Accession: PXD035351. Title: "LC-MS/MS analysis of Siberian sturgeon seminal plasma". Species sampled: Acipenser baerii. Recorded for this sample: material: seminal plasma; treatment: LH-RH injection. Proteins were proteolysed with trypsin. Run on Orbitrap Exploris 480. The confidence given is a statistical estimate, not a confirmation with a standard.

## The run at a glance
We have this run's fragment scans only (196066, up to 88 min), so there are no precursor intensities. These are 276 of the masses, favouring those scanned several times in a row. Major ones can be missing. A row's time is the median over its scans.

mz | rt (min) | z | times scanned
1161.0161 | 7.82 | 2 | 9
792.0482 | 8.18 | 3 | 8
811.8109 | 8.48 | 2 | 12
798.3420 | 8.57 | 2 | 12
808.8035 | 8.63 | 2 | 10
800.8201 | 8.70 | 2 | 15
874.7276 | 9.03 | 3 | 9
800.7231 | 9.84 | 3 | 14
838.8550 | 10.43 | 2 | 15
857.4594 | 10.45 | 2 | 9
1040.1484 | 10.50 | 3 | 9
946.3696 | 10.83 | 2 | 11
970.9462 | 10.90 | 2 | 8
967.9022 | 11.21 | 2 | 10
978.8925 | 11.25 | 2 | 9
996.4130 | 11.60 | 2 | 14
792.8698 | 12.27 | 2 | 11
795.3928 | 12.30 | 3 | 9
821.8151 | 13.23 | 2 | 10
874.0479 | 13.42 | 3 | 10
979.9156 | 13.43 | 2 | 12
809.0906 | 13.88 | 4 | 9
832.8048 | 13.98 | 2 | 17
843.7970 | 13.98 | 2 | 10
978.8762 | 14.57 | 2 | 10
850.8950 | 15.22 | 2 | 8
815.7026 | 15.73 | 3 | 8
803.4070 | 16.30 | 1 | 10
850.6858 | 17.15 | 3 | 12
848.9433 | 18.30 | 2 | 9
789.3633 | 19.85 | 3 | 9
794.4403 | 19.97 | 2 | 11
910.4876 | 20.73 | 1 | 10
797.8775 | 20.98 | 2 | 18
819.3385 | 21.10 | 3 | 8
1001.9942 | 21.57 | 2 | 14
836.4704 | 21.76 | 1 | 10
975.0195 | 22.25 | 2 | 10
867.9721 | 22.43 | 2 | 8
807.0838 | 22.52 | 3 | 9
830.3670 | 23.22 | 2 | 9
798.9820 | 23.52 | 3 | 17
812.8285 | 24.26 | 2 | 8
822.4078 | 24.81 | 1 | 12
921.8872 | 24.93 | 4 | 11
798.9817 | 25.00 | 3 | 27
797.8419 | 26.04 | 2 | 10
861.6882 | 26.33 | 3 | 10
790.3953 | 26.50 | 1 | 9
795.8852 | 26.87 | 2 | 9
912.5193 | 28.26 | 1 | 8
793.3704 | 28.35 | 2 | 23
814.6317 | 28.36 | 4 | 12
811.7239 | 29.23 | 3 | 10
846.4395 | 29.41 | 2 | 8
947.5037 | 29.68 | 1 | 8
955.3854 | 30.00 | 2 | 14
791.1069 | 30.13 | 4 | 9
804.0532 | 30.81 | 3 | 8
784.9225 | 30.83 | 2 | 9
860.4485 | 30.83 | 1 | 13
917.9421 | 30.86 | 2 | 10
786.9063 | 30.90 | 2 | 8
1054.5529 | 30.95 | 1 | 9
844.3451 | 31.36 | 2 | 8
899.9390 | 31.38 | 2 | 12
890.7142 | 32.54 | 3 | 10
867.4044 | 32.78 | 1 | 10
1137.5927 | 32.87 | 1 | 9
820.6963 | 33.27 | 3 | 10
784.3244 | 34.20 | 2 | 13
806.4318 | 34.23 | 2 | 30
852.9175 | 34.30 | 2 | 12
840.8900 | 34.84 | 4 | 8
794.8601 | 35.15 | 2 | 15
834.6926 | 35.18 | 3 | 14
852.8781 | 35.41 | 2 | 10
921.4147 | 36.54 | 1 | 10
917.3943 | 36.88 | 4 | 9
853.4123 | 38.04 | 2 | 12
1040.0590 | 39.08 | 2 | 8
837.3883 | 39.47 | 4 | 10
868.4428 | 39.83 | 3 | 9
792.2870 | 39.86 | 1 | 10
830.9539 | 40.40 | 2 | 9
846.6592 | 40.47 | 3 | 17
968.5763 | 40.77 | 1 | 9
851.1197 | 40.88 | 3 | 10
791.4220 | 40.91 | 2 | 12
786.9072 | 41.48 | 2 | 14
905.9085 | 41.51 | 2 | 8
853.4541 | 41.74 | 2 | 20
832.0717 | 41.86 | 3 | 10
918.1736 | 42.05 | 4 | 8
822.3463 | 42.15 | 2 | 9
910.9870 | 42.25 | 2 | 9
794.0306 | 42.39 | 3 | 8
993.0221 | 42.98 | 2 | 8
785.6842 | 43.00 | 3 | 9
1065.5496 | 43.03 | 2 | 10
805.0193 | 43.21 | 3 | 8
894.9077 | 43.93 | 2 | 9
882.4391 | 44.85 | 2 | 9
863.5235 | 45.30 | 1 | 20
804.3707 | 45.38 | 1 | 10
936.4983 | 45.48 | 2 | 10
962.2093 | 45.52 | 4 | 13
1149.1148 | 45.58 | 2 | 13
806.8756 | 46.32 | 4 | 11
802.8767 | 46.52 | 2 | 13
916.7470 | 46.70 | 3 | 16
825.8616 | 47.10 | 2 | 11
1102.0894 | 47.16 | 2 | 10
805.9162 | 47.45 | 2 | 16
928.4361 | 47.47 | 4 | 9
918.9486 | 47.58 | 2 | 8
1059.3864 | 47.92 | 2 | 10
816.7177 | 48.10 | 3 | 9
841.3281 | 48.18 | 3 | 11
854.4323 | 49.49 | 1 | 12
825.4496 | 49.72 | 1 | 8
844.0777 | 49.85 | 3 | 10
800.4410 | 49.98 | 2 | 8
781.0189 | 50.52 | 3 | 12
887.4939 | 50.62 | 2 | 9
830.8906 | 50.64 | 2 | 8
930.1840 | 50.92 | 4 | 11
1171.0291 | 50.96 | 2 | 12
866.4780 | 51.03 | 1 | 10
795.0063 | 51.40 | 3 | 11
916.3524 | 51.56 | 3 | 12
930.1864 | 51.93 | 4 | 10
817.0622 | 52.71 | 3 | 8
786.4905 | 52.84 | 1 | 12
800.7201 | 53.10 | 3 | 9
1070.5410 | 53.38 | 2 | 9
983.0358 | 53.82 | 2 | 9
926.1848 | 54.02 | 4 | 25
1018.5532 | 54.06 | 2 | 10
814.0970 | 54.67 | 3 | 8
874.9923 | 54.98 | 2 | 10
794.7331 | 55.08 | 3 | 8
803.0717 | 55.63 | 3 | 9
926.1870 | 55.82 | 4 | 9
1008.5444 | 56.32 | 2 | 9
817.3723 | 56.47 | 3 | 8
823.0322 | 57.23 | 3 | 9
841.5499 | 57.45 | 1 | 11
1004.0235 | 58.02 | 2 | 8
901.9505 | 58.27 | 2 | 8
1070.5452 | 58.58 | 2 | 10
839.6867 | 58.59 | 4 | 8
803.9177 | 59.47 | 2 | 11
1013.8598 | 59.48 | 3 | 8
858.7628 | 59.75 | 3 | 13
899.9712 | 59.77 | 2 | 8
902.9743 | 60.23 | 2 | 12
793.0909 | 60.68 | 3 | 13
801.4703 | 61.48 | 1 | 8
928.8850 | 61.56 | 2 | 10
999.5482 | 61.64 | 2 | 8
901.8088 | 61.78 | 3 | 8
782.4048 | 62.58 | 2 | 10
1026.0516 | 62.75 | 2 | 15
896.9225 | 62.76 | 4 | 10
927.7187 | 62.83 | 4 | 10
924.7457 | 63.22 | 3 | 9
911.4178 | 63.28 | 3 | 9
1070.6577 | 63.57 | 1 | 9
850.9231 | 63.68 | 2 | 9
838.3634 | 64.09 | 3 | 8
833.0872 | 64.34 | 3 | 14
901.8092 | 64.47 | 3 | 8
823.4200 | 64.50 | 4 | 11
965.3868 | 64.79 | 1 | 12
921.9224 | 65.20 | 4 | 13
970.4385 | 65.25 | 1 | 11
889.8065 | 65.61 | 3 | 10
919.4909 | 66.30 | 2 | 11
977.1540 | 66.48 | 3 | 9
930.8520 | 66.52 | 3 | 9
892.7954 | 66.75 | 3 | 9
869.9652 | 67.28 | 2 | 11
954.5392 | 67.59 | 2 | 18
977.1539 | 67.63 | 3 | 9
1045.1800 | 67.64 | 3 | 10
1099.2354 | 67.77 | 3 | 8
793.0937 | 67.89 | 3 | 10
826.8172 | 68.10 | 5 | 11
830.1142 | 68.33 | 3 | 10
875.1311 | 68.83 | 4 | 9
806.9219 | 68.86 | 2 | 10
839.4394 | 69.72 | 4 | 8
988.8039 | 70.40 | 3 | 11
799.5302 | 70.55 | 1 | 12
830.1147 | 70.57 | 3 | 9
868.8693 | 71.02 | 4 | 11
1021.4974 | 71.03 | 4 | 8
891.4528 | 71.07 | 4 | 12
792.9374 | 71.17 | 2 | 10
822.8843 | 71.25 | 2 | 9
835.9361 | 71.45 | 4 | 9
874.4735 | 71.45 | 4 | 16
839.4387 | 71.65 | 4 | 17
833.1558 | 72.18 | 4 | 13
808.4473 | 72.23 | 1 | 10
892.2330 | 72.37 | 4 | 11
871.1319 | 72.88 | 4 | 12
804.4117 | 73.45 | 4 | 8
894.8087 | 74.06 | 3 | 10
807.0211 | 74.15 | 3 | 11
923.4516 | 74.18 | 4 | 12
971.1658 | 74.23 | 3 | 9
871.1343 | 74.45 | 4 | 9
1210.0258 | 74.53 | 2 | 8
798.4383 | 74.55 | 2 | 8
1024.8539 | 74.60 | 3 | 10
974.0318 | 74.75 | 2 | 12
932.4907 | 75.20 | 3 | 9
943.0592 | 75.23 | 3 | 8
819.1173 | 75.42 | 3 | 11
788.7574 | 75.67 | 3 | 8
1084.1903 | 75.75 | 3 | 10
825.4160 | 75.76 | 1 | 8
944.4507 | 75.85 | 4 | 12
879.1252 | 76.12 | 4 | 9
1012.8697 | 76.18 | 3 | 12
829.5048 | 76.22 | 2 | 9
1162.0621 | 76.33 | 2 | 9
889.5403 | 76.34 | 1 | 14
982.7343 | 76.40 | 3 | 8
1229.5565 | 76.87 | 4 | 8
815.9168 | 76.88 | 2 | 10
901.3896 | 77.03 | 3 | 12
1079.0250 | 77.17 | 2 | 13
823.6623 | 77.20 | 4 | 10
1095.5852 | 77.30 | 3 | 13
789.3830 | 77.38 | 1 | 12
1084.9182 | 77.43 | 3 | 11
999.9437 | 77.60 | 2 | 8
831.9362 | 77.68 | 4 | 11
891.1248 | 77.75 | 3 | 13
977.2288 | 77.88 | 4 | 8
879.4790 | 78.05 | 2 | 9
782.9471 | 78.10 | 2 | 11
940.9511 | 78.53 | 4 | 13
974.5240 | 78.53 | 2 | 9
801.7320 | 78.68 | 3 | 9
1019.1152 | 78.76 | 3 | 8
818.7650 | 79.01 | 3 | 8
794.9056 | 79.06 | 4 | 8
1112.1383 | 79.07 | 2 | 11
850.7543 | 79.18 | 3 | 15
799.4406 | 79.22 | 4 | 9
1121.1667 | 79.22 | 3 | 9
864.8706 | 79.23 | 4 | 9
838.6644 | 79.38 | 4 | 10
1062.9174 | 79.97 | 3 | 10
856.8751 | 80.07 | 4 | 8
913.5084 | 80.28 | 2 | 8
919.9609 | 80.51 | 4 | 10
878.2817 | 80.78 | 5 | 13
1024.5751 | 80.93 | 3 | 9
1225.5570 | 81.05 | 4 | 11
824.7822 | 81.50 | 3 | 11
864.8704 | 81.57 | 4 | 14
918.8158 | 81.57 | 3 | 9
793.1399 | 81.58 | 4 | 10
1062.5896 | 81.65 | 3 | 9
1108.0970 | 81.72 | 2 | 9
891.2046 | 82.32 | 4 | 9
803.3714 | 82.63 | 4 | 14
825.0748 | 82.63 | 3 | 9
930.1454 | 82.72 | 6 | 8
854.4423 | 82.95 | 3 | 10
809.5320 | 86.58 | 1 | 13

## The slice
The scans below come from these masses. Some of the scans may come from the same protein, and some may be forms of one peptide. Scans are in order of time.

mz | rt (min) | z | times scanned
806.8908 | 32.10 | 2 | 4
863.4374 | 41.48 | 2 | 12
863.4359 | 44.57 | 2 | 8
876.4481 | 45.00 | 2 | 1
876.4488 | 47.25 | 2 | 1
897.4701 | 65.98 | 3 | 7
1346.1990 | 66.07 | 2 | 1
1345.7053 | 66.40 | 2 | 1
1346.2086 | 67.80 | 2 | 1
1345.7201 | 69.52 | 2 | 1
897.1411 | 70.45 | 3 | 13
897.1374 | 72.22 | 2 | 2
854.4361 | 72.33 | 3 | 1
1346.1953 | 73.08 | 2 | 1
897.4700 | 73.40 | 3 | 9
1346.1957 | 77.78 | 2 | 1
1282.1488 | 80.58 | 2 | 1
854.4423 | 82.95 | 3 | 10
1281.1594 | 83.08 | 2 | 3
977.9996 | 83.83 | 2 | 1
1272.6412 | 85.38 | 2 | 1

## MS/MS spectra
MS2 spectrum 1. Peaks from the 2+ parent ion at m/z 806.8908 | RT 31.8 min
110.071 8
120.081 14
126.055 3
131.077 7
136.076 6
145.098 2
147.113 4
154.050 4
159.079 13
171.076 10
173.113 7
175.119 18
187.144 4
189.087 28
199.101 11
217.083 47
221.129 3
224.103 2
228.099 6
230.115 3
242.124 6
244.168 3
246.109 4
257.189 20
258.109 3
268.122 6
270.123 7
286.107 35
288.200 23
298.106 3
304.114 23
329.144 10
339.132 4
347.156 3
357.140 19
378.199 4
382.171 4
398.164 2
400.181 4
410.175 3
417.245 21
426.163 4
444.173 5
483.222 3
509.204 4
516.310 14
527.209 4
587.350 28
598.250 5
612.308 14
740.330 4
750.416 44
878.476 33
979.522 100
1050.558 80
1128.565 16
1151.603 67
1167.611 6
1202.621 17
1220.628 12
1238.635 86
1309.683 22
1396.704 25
Fragment matches: y1+ = 175.119, y2+ = 288.200, y3+ = 417.245, y4+ = 516.310, y5+ = 587.350, y6+ = 750.416, y7+ = 878.476, y8+ = 979.522, y9+ = 1050.558, y10+ = 1151.603, y11+ = 1238.635, y12+ = 1309.683, y13+ = 1396.704, b2+ = 217.083, b3+ = 304.114, y11-H2O+ = 1220.628, b3-H2O+ = 286.107, b4-H2O+ = 357.140, b5-H2O+ = 444.173, a2+ = 189.087, internal-SAS-H2O = 228.099, internal-TQ = 230.115, internal-SAS = 246.109, internal-SAST = 347.156, imm. Y = 136.076
Likeliest peptide: SESASTATQYAVELR [very high, 99%]

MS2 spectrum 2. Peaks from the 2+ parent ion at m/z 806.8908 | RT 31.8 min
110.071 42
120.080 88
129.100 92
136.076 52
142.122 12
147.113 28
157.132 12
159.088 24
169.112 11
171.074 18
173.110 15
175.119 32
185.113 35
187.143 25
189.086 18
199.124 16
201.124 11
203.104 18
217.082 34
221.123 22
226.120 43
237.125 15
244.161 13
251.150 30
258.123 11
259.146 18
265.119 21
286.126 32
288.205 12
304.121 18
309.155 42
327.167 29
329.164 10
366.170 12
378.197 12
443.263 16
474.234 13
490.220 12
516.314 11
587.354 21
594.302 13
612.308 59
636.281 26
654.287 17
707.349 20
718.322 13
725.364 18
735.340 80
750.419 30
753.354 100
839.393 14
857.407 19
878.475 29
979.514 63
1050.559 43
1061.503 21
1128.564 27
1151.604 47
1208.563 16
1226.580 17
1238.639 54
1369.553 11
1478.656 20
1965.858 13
The same precursor as scan 1 and at about the same time. Shared peaks include that scan's y4+, y5+, y6+, y7+, y8+, y9+, y10+ and y11+.
Fragment matches: y1+ = 175.119, y2+ = 288.205, y4+ = 516.314, y5+ = 587.354, y6+ = 750.419, y7+ = 878.475, y8+ = 979.514, y9+ = 1050.559, y10+ = 1151.604, y11+ = 1238.639, b2+ = 217.082, a2+ = 189.086, imm. Y = 136.076
Likeliest peptide: SESASTATQYAVELR [very high, 99%]

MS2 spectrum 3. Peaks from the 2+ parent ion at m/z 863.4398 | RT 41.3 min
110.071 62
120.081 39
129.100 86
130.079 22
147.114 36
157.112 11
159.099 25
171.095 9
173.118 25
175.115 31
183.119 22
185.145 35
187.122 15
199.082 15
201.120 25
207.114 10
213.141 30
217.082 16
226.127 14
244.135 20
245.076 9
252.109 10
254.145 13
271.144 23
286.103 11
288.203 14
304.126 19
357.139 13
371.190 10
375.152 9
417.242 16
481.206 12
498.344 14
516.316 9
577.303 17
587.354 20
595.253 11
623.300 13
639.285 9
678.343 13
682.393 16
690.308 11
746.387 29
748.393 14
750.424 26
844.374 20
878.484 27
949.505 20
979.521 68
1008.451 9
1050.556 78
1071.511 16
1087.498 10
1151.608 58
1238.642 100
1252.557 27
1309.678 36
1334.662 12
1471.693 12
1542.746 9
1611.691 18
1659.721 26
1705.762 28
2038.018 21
Relative to scan 1, the neutral mass is about 113.10 Da heavier. Shared peaks include that scan's y5+, y6+, y7+, y8+, y9+, y10+, y11+ and y12+.
Fragment matches: y2+ = 288.203, y3+ = 417.242, y4+ = 516.316, y5+ = 587.354, y6+ = 750.424, y7+ = 878.484, y8+ = 979.521, y9+ = 1050.556, y10+ = 1151.608, y11+ = 1238.642, y12+ = 1309.678, internal-SESA = 375.152
Likeliest peptide: ISESASTATQYAVELR [very high, 99%]

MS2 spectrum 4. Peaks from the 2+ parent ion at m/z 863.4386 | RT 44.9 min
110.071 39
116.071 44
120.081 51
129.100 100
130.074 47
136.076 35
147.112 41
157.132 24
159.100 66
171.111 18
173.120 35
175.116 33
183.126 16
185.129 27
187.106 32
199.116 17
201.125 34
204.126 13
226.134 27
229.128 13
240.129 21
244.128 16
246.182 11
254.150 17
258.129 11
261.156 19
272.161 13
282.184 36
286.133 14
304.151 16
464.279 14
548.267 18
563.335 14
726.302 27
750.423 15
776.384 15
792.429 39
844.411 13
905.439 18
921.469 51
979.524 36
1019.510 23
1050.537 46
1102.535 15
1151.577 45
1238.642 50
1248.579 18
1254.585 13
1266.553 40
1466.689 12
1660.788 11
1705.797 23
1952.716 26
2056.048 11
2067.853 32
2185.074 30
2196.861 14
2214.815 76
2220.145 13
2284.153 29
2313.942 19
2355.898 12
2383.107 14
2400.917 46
The same precursor as scan 3, but 4 min later. The peaks in common include scan 3's y6+, y8+, y9+ and y11+.
Fragment matches: y1+ = 175.116, y6+ = 750.423, y8+ = 979.524, y9+ = 1050.537, y11+ = 1238.642, b2+ = 201.125, imm. Y = 136.076
Likeliest peptide: ISESASTATQYAVELR [high, 90%]

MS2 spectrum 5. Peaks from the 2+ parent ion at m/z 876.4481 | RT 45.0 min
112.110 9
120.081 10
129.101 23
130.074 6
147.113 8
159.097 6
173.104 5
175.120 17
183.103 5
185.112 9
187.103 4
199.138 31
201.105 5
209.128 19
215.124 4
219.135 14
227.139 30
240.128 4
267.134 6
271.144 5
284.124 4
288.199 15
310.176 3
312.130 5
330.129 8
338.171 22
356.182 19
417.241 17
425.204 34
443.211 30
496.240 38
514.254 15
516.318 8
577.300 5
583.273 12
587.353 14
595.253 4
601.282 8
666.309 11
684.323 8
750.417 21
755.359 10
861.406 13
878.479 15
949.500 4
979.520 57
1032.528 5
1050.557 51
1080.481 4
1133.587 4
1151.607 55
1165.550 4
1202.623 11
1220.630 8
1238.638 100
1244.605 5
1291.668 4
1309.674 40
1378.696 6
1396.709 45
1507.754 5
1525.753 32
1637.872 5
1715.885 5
Compared with scan 3, this peptide measures about 26.02 Da heavier. Recurring here: that scan's y5+, y6+, y7+, y8+, y9+, y10+, y11+ and y12+.
Fragment matches: y1+ = 175.120, y2+ = 288.199, y3+ = 417.241, y4+ = 516.318, y5+ = 587.353, y6+ = 750.417, y7+ = 878.479, y8+ = 979.520, y9+ = 1050.557, y10+ = 1151.607, y11+ = 1238.638, y12+ = 1309.674, y13+ = 1396.709, y14+ = 1525.753, b2+ = 227.139, b3+ = 356.182, b4+ = 443.211, b5+ = 514.254, b6+ = 601.282, b11+ = 1165.550, y10-H2O+ = 1133.587, y11-H2O+ = 1220.630, y12-H2O+ = 1291.668, y13-H2O+ = 1378.696, y14-H2O+ = 1507.754, b2-H2O+ = 209.128, b3-H2O+ = 338.171, b4-H2O+ = 425.204, b5-H2O+ = 496.240, b6-H2O+ = 583.273, b7-H2O+ = 684.323, b8-H2O+ = 755.359, a1+ = 112.110
Likeliest peptide: (+26)-ISESASTATQYAVELR [high, 85%]

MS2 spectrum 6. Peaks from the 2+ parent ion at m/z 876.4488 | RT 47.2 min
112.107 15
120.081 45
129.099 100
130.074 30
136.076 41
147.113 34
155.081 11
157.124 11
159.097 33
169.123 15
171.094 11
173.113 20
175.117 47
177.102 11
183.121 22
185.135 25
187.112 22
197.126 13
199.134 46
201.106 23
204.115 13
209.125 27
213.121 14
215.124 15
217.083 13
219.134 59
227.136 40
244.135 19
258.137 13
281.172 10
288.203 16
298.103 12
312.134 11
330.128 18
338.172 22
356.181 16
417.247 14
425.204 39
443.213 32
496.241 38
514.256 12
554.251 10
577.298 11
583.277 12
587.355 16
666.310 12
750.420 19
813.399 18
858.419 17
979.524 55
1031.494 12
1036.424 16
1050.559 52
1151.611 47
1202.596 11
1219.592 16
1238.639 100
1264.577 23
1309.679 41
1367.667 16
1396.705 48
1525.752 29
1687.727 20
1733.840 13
Same precursor as scan 5, but 2 min later. Recurring here: that scan's y6+, y8+, y9+, y10+, y11+, y12+, y13+ and y14+.
Fragment matches: y1+ = 175.117, y2+ = 288.203, y3+ = 417.247, y5+ = 587.355, y6+ = 750.420, y8+ = 979.524, y9+ = 1050.559, y10+ = 1151.611, y11+ = 1238.639, y12+ = 1309.679, y13+ = 1396.705, y14+ = 1525.752, b2+ = 227.136, b3+ = 356.181, b4+ = 443.213, b5+ = 514.256, b2-H2O+ = 209.125, b3-H2O+ = 338.172, b4-H2O+ = 425.204, b5-H2O+ = 496.241, b6-H2O+ = 583.277, internal-SE = 217.083, imm. Y = 136.076
Likeliest peptide: (+26)-ISESASTATQYAVELR [high, 85%]

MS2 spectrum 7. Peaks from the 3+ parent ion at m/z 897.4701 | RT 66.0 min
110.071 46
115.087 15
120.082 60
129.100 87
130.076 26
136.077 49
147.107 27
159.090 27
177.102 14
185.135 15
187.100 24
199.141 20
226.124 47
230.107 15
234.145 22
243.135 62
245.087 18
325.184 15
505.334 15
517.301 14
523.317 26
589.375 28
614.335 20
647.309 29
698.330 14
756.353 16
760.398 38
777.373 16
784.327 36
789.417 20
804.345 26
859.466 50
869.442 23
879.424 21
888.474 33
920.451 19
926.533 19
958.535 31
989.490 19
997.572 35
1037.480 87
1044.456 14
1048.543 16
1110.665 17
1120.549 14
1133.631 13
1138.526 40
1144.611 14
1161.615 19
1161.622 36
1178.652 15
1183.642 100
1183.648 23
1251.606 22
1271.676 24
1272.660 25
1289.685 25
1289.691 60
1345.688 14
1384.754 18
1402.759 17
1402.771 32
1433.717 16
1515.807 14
Fragment matches: y2+ = 234.145, y7+ = 777.373, y9+ = 1037.480, y10+ = 1138.526, y11+ = 1251.606, b8+ = 926.533, b9+ = 997.572, b10+ = 1110.665, b23++ = 1272.660, imm. Y = 136.077
Likeliest peptide: KQLLSDLQALNSQLTPYADELN(deam)SK [moderate, 80%]

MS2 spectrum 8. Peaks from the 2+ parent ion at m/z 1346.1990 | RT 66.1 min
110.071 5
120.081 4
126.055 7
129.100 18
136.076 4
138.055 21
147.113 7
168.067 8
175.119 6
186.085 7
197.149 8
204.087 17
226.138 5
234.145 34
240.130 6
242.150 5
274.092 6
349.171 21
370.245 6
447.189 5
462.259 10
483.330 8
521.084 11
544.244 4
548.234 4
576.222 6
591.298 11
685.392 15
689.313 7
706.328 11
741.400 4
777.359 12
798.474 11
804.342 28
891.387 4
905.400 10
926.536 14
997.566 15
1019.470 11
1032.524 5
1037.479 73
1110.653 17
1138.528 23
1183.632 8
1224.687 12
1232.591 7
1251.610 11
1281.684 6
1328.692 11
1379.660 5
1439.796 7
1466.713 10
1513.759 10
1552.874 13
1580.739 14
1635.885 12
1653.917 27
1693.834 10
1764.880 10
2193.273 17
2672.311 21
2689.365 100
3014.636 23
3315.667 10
Fragment matches: y1+ = 147.113, y2+ = 234.145, y3+ = 349.171, y4+ = 462.259, y5+ = 591.298, y6+ = 706.328, y7+ = 777.359, y9+ = 1037.479, y10+ = 1138.528, y11+ = 1251.610, y12+ = 1379.660, y13+ = 1466.713, y14+ = 1580.739, y15+ = 1693.834, y16+ = 1764.880, b3+ = 370.245, b4+ = 483.330, b6+ = 685.392, b7+ = 798.474, b8+ = 926.536, b9+ = 997.566, b10+ = 1110.653, b11+ = 1224.687, b13+ = 1439.796, b14+ = 1552.874, b15+ = 1653.917, y9-H2O+ = 1019.470, b2-NH3+ = 240.130, b15-H2O+ = 1635.885, internal-QL = 242.150, internal-PYAD = 447.189, internal-PYADEL = 689.313, imm. Y = 136.076
Likeliest peptide: KQLLSDLQALNSQLTPYADELN(deam)SK as its M+1 isotope [high, 90%]

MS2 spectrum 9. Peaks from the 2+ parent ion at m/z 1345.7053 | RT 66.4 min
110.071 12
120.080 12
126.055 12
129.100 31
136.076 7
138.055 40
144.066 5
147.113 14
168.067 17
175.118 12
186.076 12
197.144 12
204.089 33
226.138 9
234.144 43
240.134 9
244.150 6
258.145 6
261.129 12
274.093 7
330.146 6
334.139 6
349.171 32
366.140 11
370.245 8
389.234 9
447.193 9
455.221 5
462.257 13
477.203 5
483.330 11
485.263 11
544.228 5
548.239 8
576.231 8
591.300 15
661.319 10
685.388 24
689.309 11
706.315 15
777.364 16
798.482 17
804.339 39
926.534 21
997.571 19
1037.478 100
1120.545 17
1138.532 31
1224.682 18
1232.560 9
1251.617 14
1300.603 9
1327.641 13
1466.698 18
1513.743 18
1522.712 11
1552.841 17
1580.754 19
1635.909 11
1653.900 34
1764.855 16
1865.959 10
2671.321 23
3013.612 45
Fragment matches: y1+ = 147.113, y2+ = 234.144, y3+ = 349.171, y4+ = 462.257, y5+ = 591.300, y6+ = 706.315, y7+ = 777.364, y9+ = 1037.478, y10+ = 1138.532, y11+ = 1251.617, y13+ = 1466.698, y14+ = 1580.754, y16+ = 1764.855, b3+ = 370.245, b4+ = 483.330, b6+ = 685.388, b7+ = 798.482, b8+ = 926.534, b9+ = 997.571, b11+ = 1224.682, b15+ = 1653.900, y6-NH3+ = 689.309, b2-NH3+ = 240.134, b15-H2O+ = 1635.909, internal-PYADE = 576.231, imm. Y = 136.076
Likeliest peptide: KQLLSDLQALNSQLTPYADELN(deam)SK [very high, 99%]

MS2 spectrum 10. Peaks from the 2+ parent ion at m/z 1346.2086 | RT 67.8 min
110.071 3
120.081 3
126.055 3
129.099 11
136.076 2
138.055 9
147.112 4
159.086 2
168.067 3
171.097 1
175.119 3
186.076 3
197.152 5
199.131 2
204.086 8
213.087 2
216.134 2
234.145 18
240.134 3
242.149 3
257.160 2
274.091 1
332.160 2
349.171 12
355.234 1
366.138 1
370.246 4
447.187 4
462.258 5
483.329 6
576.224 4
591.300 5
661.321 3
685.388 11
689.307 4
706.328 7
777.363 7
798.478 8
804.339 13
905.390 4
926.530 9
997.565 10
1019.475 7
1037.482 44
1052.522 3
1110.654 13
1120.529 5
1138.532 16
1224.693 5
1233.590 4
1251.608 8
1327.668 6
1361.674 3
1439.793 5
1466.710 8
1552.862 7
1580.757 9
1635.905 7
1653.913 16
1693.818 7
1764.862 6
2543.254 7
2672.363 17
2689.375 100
Fragment matches: y1+ = 147.112, y2+ = 234.145, y3+ = 349.171, y4+ = 462.258, y5+ = 591.300, y6+ = 706.328, y7+ = 777.363, y9+ = 1037.482, y10+ = 1138.532, y11+ = 1251.608, y13+ = 1466.710, y14+ = 1580.757, y15+ = 1693.818, y16+ = 1764.862, b2+ = 257.160, b3+ = 370.246, b4+ = 483.329, b6+ = 685.388, b7+ = 798.478, b8+ = 926.530, b9+ = 997.565, b10+ = 1110.654, b11+ = 1224.693, b13+ = 1439.793, b14+ = 1552.862, b15+ = 1653.913, y2-H2O+ = 216.134, y6-NH3+ = 689.307, y9-H2O+ = 1019.475, y10-H2O+ = 1120.529, y11-H2O+ = 1233.590, y12-H2O+ = 1361.674, y19-NH3++ = 1052.522, b2-NH3+ = 240.134, b15-H2O+ = 1635.905, internal-QL = 242.149, internal-PYA = 332.160, internal-QLL = 355.234, internal-PYAD = 447.187, imm. Y = 136.076
Likeliest peptide: KQLLSDLQALNSQLTPYADELN(deam)SK as its M+1 isotope [high, 90%]

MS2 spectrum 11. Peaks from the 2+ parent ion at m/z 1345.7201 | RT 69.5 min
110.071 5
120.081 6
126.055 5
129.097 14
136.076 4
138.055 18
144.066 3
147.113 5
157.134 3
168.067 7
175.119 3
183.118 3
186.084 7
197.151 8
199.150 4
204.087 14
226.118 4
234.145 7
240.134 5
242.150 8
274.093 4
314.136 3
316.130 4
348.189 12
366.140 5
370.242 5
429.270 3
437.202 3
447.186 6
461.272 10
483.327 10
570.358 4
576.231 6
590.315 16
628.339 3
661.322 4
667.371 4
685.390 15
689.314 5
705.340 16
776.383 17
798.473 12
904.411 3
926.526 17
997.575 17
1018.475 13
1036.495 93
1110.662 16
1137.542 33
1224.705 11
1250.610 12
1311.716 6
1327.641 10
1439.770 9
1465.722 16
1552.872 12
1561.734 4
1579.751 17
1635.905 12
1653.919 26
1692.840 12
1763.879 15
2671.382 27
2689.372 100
Fragment matches: y1+ = 147.113, y2+ = 234.145, y3+ = 348.189, y4+ = 461.272, y5+ = 590.315, y6+ = 705.340, y7+ = 776.383, y9+ = 1036.495, y10+ = 1137.542, y11+ = 1250.610, y13+ = 1465.722, y14+ = 1579.751, y15+ = 1692.840, y16+ = 1763.879, b3+ = 370.242, b4+ = 483.327, b5+ = 570.358, b6+ = 685.390, b7+ = 798.473, b8+ = 926.526, b9+ = 997.575, b10+ = 1110.662, b11+ = 1224.705, b12+ = 1311.716, b13+ = 1439.770, b14+ = 1552.872, b15+ = 1653.919, y9-H2O+ = 1018.475, y14-H2O+ = 1561.734, b2-NH3+ = 240.134, b6-H2O+ = 667.371, b15-H2O+ = 1635.905, internal-QL = 242.150, internal-PYAD = 447.186, internal-PYADE = 576.231, internal-PYADEL = 689.314, imm. Y = 136.076
Likeliest peptide: KQLLSDLQALNSQLTPYADELNSK as its M+1 isotope [very high, 99%]

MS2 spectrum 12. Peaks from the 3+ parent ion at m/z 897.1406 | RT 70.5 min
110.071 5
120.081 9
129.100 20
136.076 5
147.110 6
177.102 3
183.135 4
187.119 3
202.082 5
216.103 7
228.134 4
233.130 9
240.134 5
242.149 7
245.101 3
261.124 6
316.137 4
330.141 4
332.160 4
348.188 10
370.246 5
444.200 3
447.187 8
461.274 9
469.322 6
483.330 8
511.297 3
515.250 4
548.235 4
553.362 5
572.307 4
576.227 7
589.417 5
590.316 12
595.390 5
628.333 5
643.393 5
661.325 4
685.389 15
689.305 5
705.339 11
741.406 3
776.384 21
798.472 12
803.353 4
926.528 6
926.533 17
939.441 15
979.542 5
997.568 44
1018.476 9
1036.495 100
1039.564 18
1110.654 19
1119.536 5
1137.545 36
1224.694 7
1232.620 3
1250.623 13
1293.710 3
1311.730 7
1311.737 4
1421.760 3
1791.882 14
Relative to scan 9, the neutral mass is about 1.00 Da lighter. Shared peaks include that scan's b3+, b4+, b6+, b7+, b8+, b9+ and b11+. Shifted by that mass: that scan's y5+ to 590.316, y7+ to 776.384, y9+ to 1036.495, y10+ to 1137.545, y11+ to 1250.623.
Fragment matches: y3+ = 348.188, y4+ = 461.274, y5+ = 590.316, y6+ = 705.339, y7+ = 776.384, y8+ = 939.441, y9+ = 1036.495, y10+ = 1137.545, y11+ = 1250.623, b3+ = 370.246, b4+ = 483.330, b6+ = 685.389, b7+ = 798.472, b8+ = 926.533, b9+ = 997.568, b10+ = 1110.654, b11+ = 1224.694, b12+ = 1311.730, y5-H2O+ = 572.307, y9-H2O+ = 1018.476, y10-H2O+ = 1119.536, y11-H2O+ = 1232.620, b2-NH3+ = 240.134, b12-H2O+ = 1293.710, internal-NS = 202.082, internal-LN = 228.134, internal-PY-CO = 233.130, internal-QL = 242.149, internal-PY = 261.124, internal-NSQ = 330.141, internal-PYA = 332.160, internal-PYAD = 447.187, internal-PYADE = 576.227, imm. Y = 136.076
Likeliest peptide: KQLLSDLQALNSQLTPYADELNSK [very high, 99%]

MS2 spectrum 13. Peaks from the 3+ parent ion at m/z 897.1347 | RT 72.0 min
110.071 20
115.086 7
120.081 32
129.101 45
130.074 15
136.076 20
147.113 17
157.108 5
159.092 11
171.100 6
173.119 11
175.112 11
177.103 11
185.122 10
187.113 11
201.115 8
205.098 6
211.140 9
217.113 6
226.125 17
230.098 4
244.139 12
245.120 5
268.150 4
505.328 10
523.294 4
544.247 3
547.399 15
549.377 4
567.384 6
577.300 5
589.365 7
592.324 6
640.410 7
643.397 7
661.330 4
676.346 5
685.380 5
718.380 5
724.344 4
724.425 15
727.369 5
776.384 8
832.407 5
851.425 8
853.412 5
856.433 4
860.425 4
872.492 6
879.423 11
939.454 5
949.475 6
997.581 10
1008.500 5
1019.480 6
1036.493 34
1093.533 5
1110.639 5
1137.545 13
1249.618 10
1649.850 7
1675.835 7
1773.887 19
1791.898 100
Same precursor as scan 12, but 2 min later. Recurring here: that scan's b6+, b9+, b10+, y7+, y8+, y9+ and y10+.
Fragment matches: y1+ = 147.113, y7+ = 776.384, y8+ = 939.454, y9+ = 1036.493, y10+ = 1137.545, b6+ = 685.380, b9+ = 997.581, b10+ = 1110.639, y9-NH3+ = 1019.480, y13-H2O++ = 724.344, y15-NH3+ = 1675.835, b2-H2O++ = 120.081, imm. Y = 136.076
Likeliest peptide: KQLLSDLQALNSQLTPYADELNSK [high, 90%]

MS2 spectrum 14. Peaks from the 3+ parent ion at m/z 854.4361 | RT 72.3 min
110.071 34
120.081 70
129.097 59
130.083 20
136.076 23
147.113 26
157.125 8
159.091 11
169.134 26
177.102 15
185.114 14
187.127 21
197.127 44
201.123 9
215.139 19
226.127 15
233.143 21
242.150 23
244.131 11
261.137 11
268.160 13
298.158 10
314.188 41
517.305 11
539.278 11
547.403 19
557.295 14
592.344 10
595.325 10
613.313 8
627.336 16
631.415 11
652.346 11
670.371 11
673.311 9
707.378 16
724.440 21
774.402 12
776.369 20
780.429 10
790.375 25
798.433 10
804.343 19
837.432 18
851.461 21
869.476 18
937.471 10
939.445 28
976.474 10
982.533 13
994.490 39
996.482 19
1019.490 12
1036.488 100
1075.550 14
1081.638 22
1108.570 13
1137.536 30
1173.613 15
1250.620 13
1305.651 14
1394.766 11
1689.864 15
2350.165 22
Against scan 13, the neutral mass is about 128.10 Da lighter. Shared peaks include that scan's y1+, y7+, y8+, y9+ and y10+. Moved by the same mass: that scan's b6+ to 557.295 (b5+ here), b9+ to 869.476 (b8+ here).
Fragment matches: y1+ = 147.113, y7+ = 776.369, y8+ = 939.445, y9+ = 1036.488, y10+ = 1137.536, y11+ = 1250.620, y14++ = 790.375, b2+ = 242.150, b5+ = 557.295, b6+ = 670.371, b7+ = 798.433, b8+ = 869.476, y17-H2O++ = 937.471, y18-NH3++ = 994.490, b5-H2O+ = 539.278, b7-H2O+ = 780.429, b8-H2O+ = 851.461, imm. Y = 136.076
Likeliest peptide: QLLSDLQALNSQLTPYADELNSK [very high, 99%]

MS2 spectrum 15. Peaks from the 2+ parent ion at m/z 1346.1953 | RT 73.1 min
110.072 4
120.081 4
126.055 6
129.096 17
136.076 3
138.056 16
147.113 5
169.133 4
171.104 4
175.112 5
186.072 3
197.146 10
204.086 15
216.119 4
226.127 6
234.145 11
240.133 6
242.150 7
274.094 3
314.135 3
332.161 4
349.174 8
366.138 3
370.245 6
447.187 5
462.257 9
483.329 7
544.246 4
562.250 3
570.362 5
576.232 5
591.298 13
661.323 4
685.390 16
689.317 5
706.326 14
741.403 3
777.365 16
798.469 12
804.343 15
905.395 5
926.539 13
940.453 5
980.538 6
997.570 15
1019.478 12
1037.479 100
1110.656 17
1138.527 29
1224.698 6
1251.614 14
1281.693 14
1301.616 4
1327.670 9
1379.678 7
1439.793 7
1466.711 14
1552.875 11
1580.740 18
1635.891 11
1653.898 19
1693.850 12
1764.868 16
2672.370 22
Fragment matches: y1+ = 147.113, y2+ = 234.145, y3+ = 349.174, y4+ = 462.257, y5+ = 591.298, y6+ = 706.326, y7+ = 777.365, y9+ = 1037.479, y10+ = 1138.527, y11+ = 1251.614, y12+ = 1379.678, y13+ = 1466.711, y14+ = 1580.740, y15+ = 1693.850, y16+ = 1764.868, b3+ = 370.245, b4+ = 483.329, b5+ = 570.362, b6+ = 685.390, b7+ = 798.469, b8+ = 926.539, b9+ = 997.570, b10+ = 1110.656, b11+ = 1224.698, b13+ = 1439.793, b14+ = 1552.875, y9-H2O+ = 1019.478, b2-NH3+ = 240.133, b9-NH3+ = 980.538, internal-QL = 242.150, internal-PYA = 332.161, internal-PYAD = 447.187, internal-PYADE = 576.232, internal-PYADEL = 689.317, imm. Y = 136.076
Likeliest peptide: KQLLSDLQALNSQLTPYADELN(deam)SK as its M+1 isotope [high, 90%]

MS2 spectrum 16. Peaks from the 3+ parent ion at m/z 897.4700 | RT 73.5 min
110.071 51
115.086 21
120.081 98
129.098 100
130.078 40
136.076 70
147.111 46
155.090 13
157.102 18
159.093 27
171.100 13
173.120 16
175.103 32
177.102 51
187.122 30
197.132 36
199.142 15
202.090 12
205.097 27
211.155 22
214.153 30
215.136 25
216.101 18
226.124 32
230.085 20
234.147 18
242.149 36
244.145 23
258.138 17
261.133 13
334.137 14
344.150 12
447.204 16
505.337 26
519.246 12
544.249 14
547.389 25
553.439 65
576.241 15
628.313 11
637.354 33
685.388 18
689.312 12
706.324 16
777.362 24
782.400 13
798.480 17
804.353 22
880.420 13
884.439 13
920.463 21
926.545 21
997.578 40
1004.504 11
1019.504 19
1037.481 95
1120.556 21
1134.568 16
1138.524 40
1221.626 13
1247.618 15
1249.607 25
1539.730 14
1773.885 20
Same neutral mass as scan 9, in a different charge state, but 7 min later. Recurring here: scan 9's b8+, b9+, y1+, y2+, y6+, y7+, y9+ and y10+.
Fragment matches: y1+ = 147.111, y2+ = 234.147, y6+ = 706.324, y7+ = 777.362, y9+ = 1037.481, y9++ = 519.246, y10+ = 1138.524, b6+ = 685.388, b7+ = 798.480, b8+ = 926.545, b9+ = 997.578, y6-NH3+ = 689.312, b2-H2O++ = 120.081, imm. Y = 136.076
Likeliest peptide: KQLLSDLQALNSQLTPYADELN(deam)SK [moderate, 80%]

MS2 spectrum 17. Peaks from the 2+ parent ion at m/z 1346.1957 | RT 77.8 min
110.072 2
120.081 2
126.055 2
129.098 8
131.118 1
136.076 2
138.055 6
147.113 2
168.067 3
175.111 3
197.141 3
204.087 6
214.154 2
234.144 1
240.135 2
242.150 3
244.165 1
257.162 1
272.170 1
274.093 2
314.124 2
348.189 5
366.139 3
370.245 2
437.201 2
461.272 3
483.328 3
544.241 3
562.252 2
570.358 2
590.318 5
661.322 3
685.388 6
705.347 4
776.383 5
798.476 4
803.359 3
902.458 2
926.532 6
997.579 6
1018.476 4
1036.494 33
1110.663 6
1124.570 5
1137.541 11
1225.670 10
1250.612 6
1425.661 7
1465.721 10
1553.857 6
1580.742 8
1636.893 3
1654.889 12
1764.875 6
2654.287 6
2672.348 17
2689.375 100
Fragment matches: y1+ = 147.113, y2+ = 234.144, y3+ = 348.189, y4+ = 461.272, y5+ = 590.318, y6+ = 705.347, y7+ = 776.383, y9+ = 1036.494, y10+ = 1137.541, y11+ = 1250.612, y13+ = 1465.721, y14+ = 1580.742, y16+ = 1764.875, b2+ = 257.162, b3+ = 370.245, b4+ = 483.328, b5+ = 570.358, b6+ = 685.388, b7+ = 798.476, b8+ = 926.532, b9+ = 997.579, b10+ = 1110.663, b11+ = 1225.670, b14+ = 1553.857, b15+ = 1654.889, y9-H2O+ = 1018.476, b2-NH3+ = 240.135, b15-H2O+ = 1636.893, internal-QL-CO = 214.154, internal-QL = 242.150, imm. Y = 136.076
Likeliest peptide: KQLLSDLQALN(deam)SQLTPYADELNSK as its M+1 isotope [high, 90%]

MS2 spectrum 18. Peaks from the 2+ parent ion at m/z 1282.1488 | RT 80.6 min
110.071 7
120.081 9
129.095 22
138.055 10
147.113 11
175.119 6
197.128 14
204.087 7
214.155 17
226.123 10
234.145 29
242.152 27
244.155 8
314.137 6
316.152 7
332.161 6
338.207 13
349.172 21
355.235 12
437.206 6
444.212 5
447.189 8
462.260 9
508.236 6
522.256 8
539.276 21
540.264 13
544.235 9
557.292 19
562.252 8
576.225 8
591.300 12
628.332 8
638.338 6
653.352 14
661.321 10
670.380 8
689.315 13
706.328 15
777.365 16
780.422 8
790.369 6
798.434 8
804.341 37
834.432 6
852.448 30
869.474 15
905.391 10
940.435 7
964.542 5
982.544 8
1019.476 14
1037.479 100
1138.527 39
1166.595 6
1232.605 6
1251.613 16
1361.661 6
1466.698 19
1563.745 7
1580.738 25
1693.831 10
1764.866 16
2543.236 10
Fragment matches: y1+ = 147.113, y2+ = 234.145, y3+ = 349.172, y4+ = 462.260, y5+ = 591.300, y6+ = 706.328, y7+ = 777.365, y8+ = 940.435, y9+ = 1037.479, y10+ = 1138.527, y11+ = 1251.613, y13+ = 1466.698, y14+ = 1580.738, y15+ = 1693.831, y16+ = 1764.866, b2+ = 242.152, b3+ = 355.235, b5+ = 557.292, b6+ = 670.380, b7+ = 798.434, b8+ = 869.474, b9+ = 982.544, y9-H2O+ = 1019.476, y12-H2O+ = 1361.661, b3-NH3+ = 338.207, b5-H2O+ = 539.276, b5-NH3+ = 540.264, b6-NH3+ = 653.352, b7-H2O+ = 780.422, b8-NH3+ = 852.448, b9-H2O+ = 964.542, b11-NH3+ = 1166.595, a2+ = 214.155, internal-LSD = 316.152, internal-PYA = 332.161, internal-SDLQ = 444.212, internal-PYAD = 447.189, internal-PYADEL = 689.315
Likeliest peptide: QLLSDLQALNSQLTPYADELN(deam)SK as its M+1 isotope [high, 90%]

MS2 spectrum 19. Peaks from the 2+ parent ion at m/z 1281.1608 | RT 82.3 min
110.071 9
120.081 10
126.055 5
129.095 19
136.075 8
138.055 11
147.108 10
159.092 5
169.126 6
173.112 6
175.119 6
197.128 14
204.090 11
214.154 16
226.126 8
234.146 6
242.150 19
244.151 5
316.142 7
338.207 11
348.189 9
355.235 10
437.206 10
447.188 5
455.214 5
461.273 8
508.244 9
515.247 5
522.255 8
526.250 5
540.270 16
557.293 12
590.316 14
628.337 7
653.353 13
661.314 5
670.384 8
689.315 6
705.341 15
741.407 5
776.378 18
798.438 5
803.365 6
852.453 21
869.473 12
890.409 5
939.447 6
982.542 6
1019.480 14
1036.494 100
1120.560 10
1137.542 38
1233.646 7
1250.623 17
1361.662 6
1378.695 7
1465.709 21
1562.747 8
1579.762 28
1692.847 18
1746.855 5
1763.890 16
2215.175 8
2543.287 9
Same neutral mass as scan 14, at another charge, but 10 min later. The peaks in common include that scan's b6+, b7+, b8+, y7+, y8+, y9+, y10+ and y11+.
Fragment matches: y2+ = 234.146, y3+ = 348.189, y4+ = 461.273, y5+ = 590.316, y6+ = 705.341, y7+ = 776.378, y8+ = 939.447, y9+ = 1036.494, y10+ = 1137.542, y11+ = 1250.623, y12+ = 1378.695, y13+ = 1465.709, y14+ = 1579.762, y15+ = 1692.847, y16+ = 1763.890, b2+ = 242.150, b3+ = 355.235, b5+ = 557.293, b6+ = 670.384, b7+ = 798.438, b8+ = 869.473, y9-NH3+ = 1019.480, y12-NH3+ = 1361.662, y14-NH3+ = 1562.747, y16-NH3+ = 1746.855, b3-NH3+ = 338.207, b5-NH3+ = 540.270, b6-NH3+ = 653.353, b8-NH3+ = 852.453, a2+ = 214.154, internal-PYAD = 447.188, internal-PYADEL = 689.315, imm. Y = 136.075
Likeliest peptide: QLLSDLQALNSQLTPYADELNSK [very high, 99%]

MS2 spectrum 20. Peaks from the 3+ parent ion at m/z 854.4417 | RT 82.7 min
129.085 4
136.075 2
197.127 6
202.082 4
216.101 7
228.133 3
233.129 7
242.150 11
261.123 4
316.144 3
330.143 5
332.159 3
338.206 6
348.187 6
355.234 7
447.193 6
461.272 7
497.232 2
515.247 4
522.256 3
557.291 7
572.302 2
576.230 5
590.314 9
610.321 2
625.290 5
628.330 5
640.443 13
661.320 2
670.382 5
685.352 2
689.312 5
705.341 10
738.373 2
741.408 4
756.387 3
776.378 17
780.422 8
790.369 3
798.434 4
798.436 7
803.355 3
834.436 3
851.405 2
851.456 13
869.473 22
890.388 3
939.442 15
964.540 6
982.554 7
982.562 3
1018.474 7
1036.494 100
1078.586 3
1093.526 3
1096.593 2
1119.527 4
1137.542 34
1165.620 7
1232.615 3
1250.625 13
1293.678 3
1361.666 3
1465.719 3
Same neutral mass as scan 19, in a different charge state and at about the same time. The peaks in common include scan 19's y5+, y6+, y7+, y8+, y9+, y10+, y11+ and y13+.
Fragment matches: y3+ = 348.187, y4+ = 461.272, y5+ = 590.314, y6+ = 705.341, y7+ = 776.378, y8+ = 939.442, y9+ = 1036.494, y10+ = 1137.542, y11+ = 1250.625, y13+ = 1465.719, b2+ = 242.150, b3+ = 355.234, b5+ = 557.291, b6+ = 670.382, b7+ = 798.436, b8+ = 869.473, b9+ = 982.554, b10+ = 1096.593, y5-H2O+ = 572.302, y10-H2O+ = 1119.527, y11-H2O+ = 1232.615, y12-NH3+ = 1361.666, b3-NH3+ = 338.206, b7-H2O+ = 780.422, b8-H2O+ = 851.456, b9-H2O+ = 964.540, b10-H2O+ = 1078.586, b11-H2O+ = 1165.620, b12-H2O+ = 1293.678, internal-NS = 202.082, internal-LN = 228.133, internal-PY-CO = 233.129, internal-PY = 261.123, internal-NSQ = 330.143, internal-PYA = 332.159, internal-PYADE = 576.230, internal-PYADEL = 689.312, imm. Y = 136.075
Likeliest peptide: QLLSDLQALNSQLTPYADELNSK [very high, 99%]

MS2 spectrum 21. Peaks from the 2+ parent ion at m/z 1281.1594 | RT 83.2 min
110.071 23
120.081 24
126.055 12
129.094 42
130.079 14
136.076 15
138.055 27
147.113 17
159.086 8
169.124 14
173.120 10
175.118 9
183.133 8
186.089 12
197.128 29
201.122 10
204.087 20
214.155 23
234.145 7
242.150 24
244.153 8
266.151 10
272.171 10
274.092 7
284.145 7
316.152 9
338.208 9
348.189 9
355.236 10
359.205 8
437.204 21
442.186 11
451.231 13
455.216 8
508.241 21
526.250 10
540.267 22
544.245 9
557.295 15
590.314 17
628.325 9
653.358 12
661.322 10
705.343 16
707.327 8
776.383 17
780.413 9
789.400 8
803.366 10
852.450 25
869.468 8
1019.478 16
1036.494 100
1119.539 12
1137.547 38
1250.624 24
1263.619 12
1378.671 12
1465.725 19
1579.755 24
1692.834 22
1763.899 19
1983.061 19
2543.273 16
The same neutral mass as scan 20, in a different charge state and at about the same time. Shared peaks include scan 20's y3+, y5+, y6+, y7+, y9+, y10+, y11+ and y13+.
Fragment matches: y1+ = 147.113, y2+ = 234.145, y3+ = 348.189, y5+ = 590.314, y6+ = 705.343, y7+ = 776.383, y9+ = 1036.494, y10+ = 1137.547, y11+ = 1250.624, y12+ = 1378.671, y13+ = 1465.725, y14+ = 1579.755, y15+ = 1692.834, y16+ = 1763.899, b2+ = 242.150, b3+ = 355.236, b5+ = 557.295, b8+ = 869.468, y9-NH3+ = 1019.478, y10-H2O+ = 1119.539, b3-NH3+ = 338.208, b5-NH3+ = 540.267, b6-NH3+ = 653.358, b7-H2O+ = 780.413, b8-NH3+ = 852.450, a2+ = 214.155, internal-LS = 201.122, internal-LSD = 316.152, imm. Y = 136.076
Likeliest peptide: QLLSDLQALNSQLTPYADELNSK [very high, 99%]

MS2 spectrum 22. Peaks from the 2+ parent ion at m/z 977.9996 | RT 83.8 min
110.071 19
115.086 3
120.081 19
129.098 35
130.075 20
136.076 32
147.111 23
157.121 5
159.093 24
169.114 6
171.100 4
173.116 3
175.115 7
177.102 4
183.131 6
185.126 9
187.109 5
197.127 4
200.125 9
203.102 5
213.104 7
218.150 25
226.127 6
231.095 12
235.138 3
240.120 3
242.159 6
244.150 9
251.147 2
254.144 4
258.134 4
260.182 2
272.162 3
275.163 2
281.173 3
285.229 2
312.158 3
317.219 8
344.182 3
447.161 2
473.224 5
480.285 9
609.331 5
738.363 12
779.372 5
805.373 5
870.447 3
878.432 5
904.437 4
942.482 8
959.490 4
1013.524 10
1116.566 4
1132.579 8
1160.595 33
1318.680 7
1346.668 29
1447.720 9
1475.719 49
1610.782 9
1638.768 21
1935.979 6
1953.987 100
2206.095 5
Fragment matches: no ion series assigned
Likeliest peptide: no confident match

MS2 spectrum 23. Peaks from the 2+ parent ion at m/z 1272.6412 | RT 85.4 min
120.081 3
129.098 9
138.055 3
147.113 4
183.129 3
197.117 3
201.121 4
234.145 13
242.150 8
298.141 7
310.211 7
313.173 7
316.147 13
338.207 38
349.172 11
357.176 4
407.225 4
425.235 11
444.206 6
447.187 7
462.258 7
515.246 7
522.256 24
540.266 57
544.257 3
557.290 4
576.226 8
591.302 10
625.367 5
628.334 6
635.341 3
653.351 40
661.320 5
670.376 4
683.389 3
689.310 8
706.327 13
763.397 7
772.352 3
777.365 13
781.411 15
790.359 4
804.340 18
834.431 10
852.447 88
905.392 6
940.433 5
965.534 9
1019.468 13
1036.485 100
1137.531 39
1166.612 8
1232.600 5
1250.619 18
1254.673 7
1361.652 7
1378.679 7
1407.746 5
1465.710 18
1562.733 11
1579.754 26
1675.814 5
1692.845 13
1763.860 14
Compared with scan 14, the neutral mass is about 17.02 Da lighter. The peaks in common include that scan's y1+, y9+, y10+ and y11+. Shifted by that mass: scan 14's b5+ to 540.266, b6+ to 653.351, b7+ to 781.411, b8+ to 852.447.
Fragment matches: y1+ = 147.113, y2+ = 234.145, y9+ = 1036.485, y10+ = 1137.531, y11+ = 1250.619, y12+ = 1378.679, y13+ = 1465.710, y14+ = 1579.754, y15+ = 1692.845, y16+ = 1763.860, b3+ = 338.207, b4+ = 425.235, b5+ = 540.266, b6+ = 653.351, b7+ = 781.411, b8+ = 852.447, b9+ = 965.534, b11+ = 1166.612, b13+ = 1407.746, y9-NH3+ = 1019.468, y11-H2O+ = 1232.600, y12-NH3+ = 1361.652, y14-NH3+ = 1562.733, y15-NH3+ = 1675.814, b4-H2O+ = 407.225, b5-H2O+ = 522.256, b6-H2O+ = 635.341, b7-H2O+ = 763.397, b8-H2O+ = 834.431, a3+ = 310.211, internal-LS = 201.121, internal-LQ = 242.150, internal-LSD-H2O = 298.141, internal-LSD = 316.147, internal-DLQ = 357.176, internal-SDLQ = 444.206, internal-PYAD = 447.187, internal-PYADE = 576.226, internal-PYADEL = 689.310
Likeliest peptide: (pyro)-QLLSDLQALNSQLTPYADELNSK [very high, 99%]

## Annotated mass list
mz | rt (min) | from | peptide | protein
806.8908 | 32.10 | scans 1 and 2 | SESASTATQYAVELR | apoeb
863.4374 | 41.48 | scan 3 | ISESASTATQYAVELR | apoeb
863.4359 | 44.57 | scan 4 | ISESASTATQYAVELR | apoeb
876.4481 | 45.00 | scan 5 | (+26)-ISESASTATQYAVELR | apoeb
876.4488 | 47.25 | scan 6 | (+26)-ISESASTATQYAVELR | apoeb
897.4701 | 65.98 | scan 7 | KQLLSDLQALNSQLTPYADELN(deam)SK (uncertain) | apoeb, if the peptide is right
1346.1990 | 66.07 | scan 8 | KQLLSDLQALNSQLTPYADELN(deam)SK as its M+1 isotope | apoeb
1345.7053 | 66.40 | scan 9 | KQLLSDLQALNSQLTPYADELN(deam)SK | apoeb
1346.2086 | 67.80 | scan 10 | KQLLSDLQALNSQLTPYADELN(deam)SK as its M+1 isotope | apoeb
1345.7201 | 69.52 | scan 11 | KQLLSDLQALNSQLTPYADELNSK as its M+1 isotope | apoeb
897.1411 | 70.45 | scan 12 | KQLLSDLQALNSQLTPYADELNSK | apoeb
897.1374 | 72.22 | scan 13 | KQLLSDLQALNSQLTPYADELNSK | apoeb
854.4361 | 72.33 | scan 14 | QLLSDLQALNSQLTPYADELNSK | apoeb
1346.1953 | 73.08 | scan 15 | KQLLSDLQALNSQLTPYADELN(deam)SK as its M+1 isotope | apoeb
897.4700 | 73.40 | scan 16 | KQLLSDLQALNSQLTPYADELN(deam)SK (uncertain) | apoeb, if the peptide is right
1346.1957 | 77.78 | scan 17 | KQLLSDLQALN(deam)SQLTPYADELNSK as its M+1 isotope | apoeb
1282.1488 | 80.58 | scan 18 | QLLSDLQALNSQLTPYADELN(deam)SK as its M+1 isotope | apoeb
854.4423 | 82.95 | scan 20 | QLLSDLQALNSQLTPYADELNSK | apoeb
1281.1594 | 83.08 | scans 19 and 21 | QLLSDLQALNSQLTPYADELNSK | apoeb
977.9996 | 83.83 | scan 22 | unassigned | -
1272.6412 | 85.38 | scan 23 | (pyro)-QLLSDLQALNSQLTPYADELNSK | apoeb

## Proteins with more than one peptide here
- Scans 1, 2, 3, 4, 5, 6, 8, 9, 10, 11, 12, 13, 14, 15, 17, 18, 19, 20, 21 and 23: 4 peptides of Apolipoprotein A-IV (apoeb, A0AAD8CTK5, Acipenser oxyrinchus). These scans cover residues 67-82 and 105-128 of its 251 residues. Scans 7 and 16 may belong here too.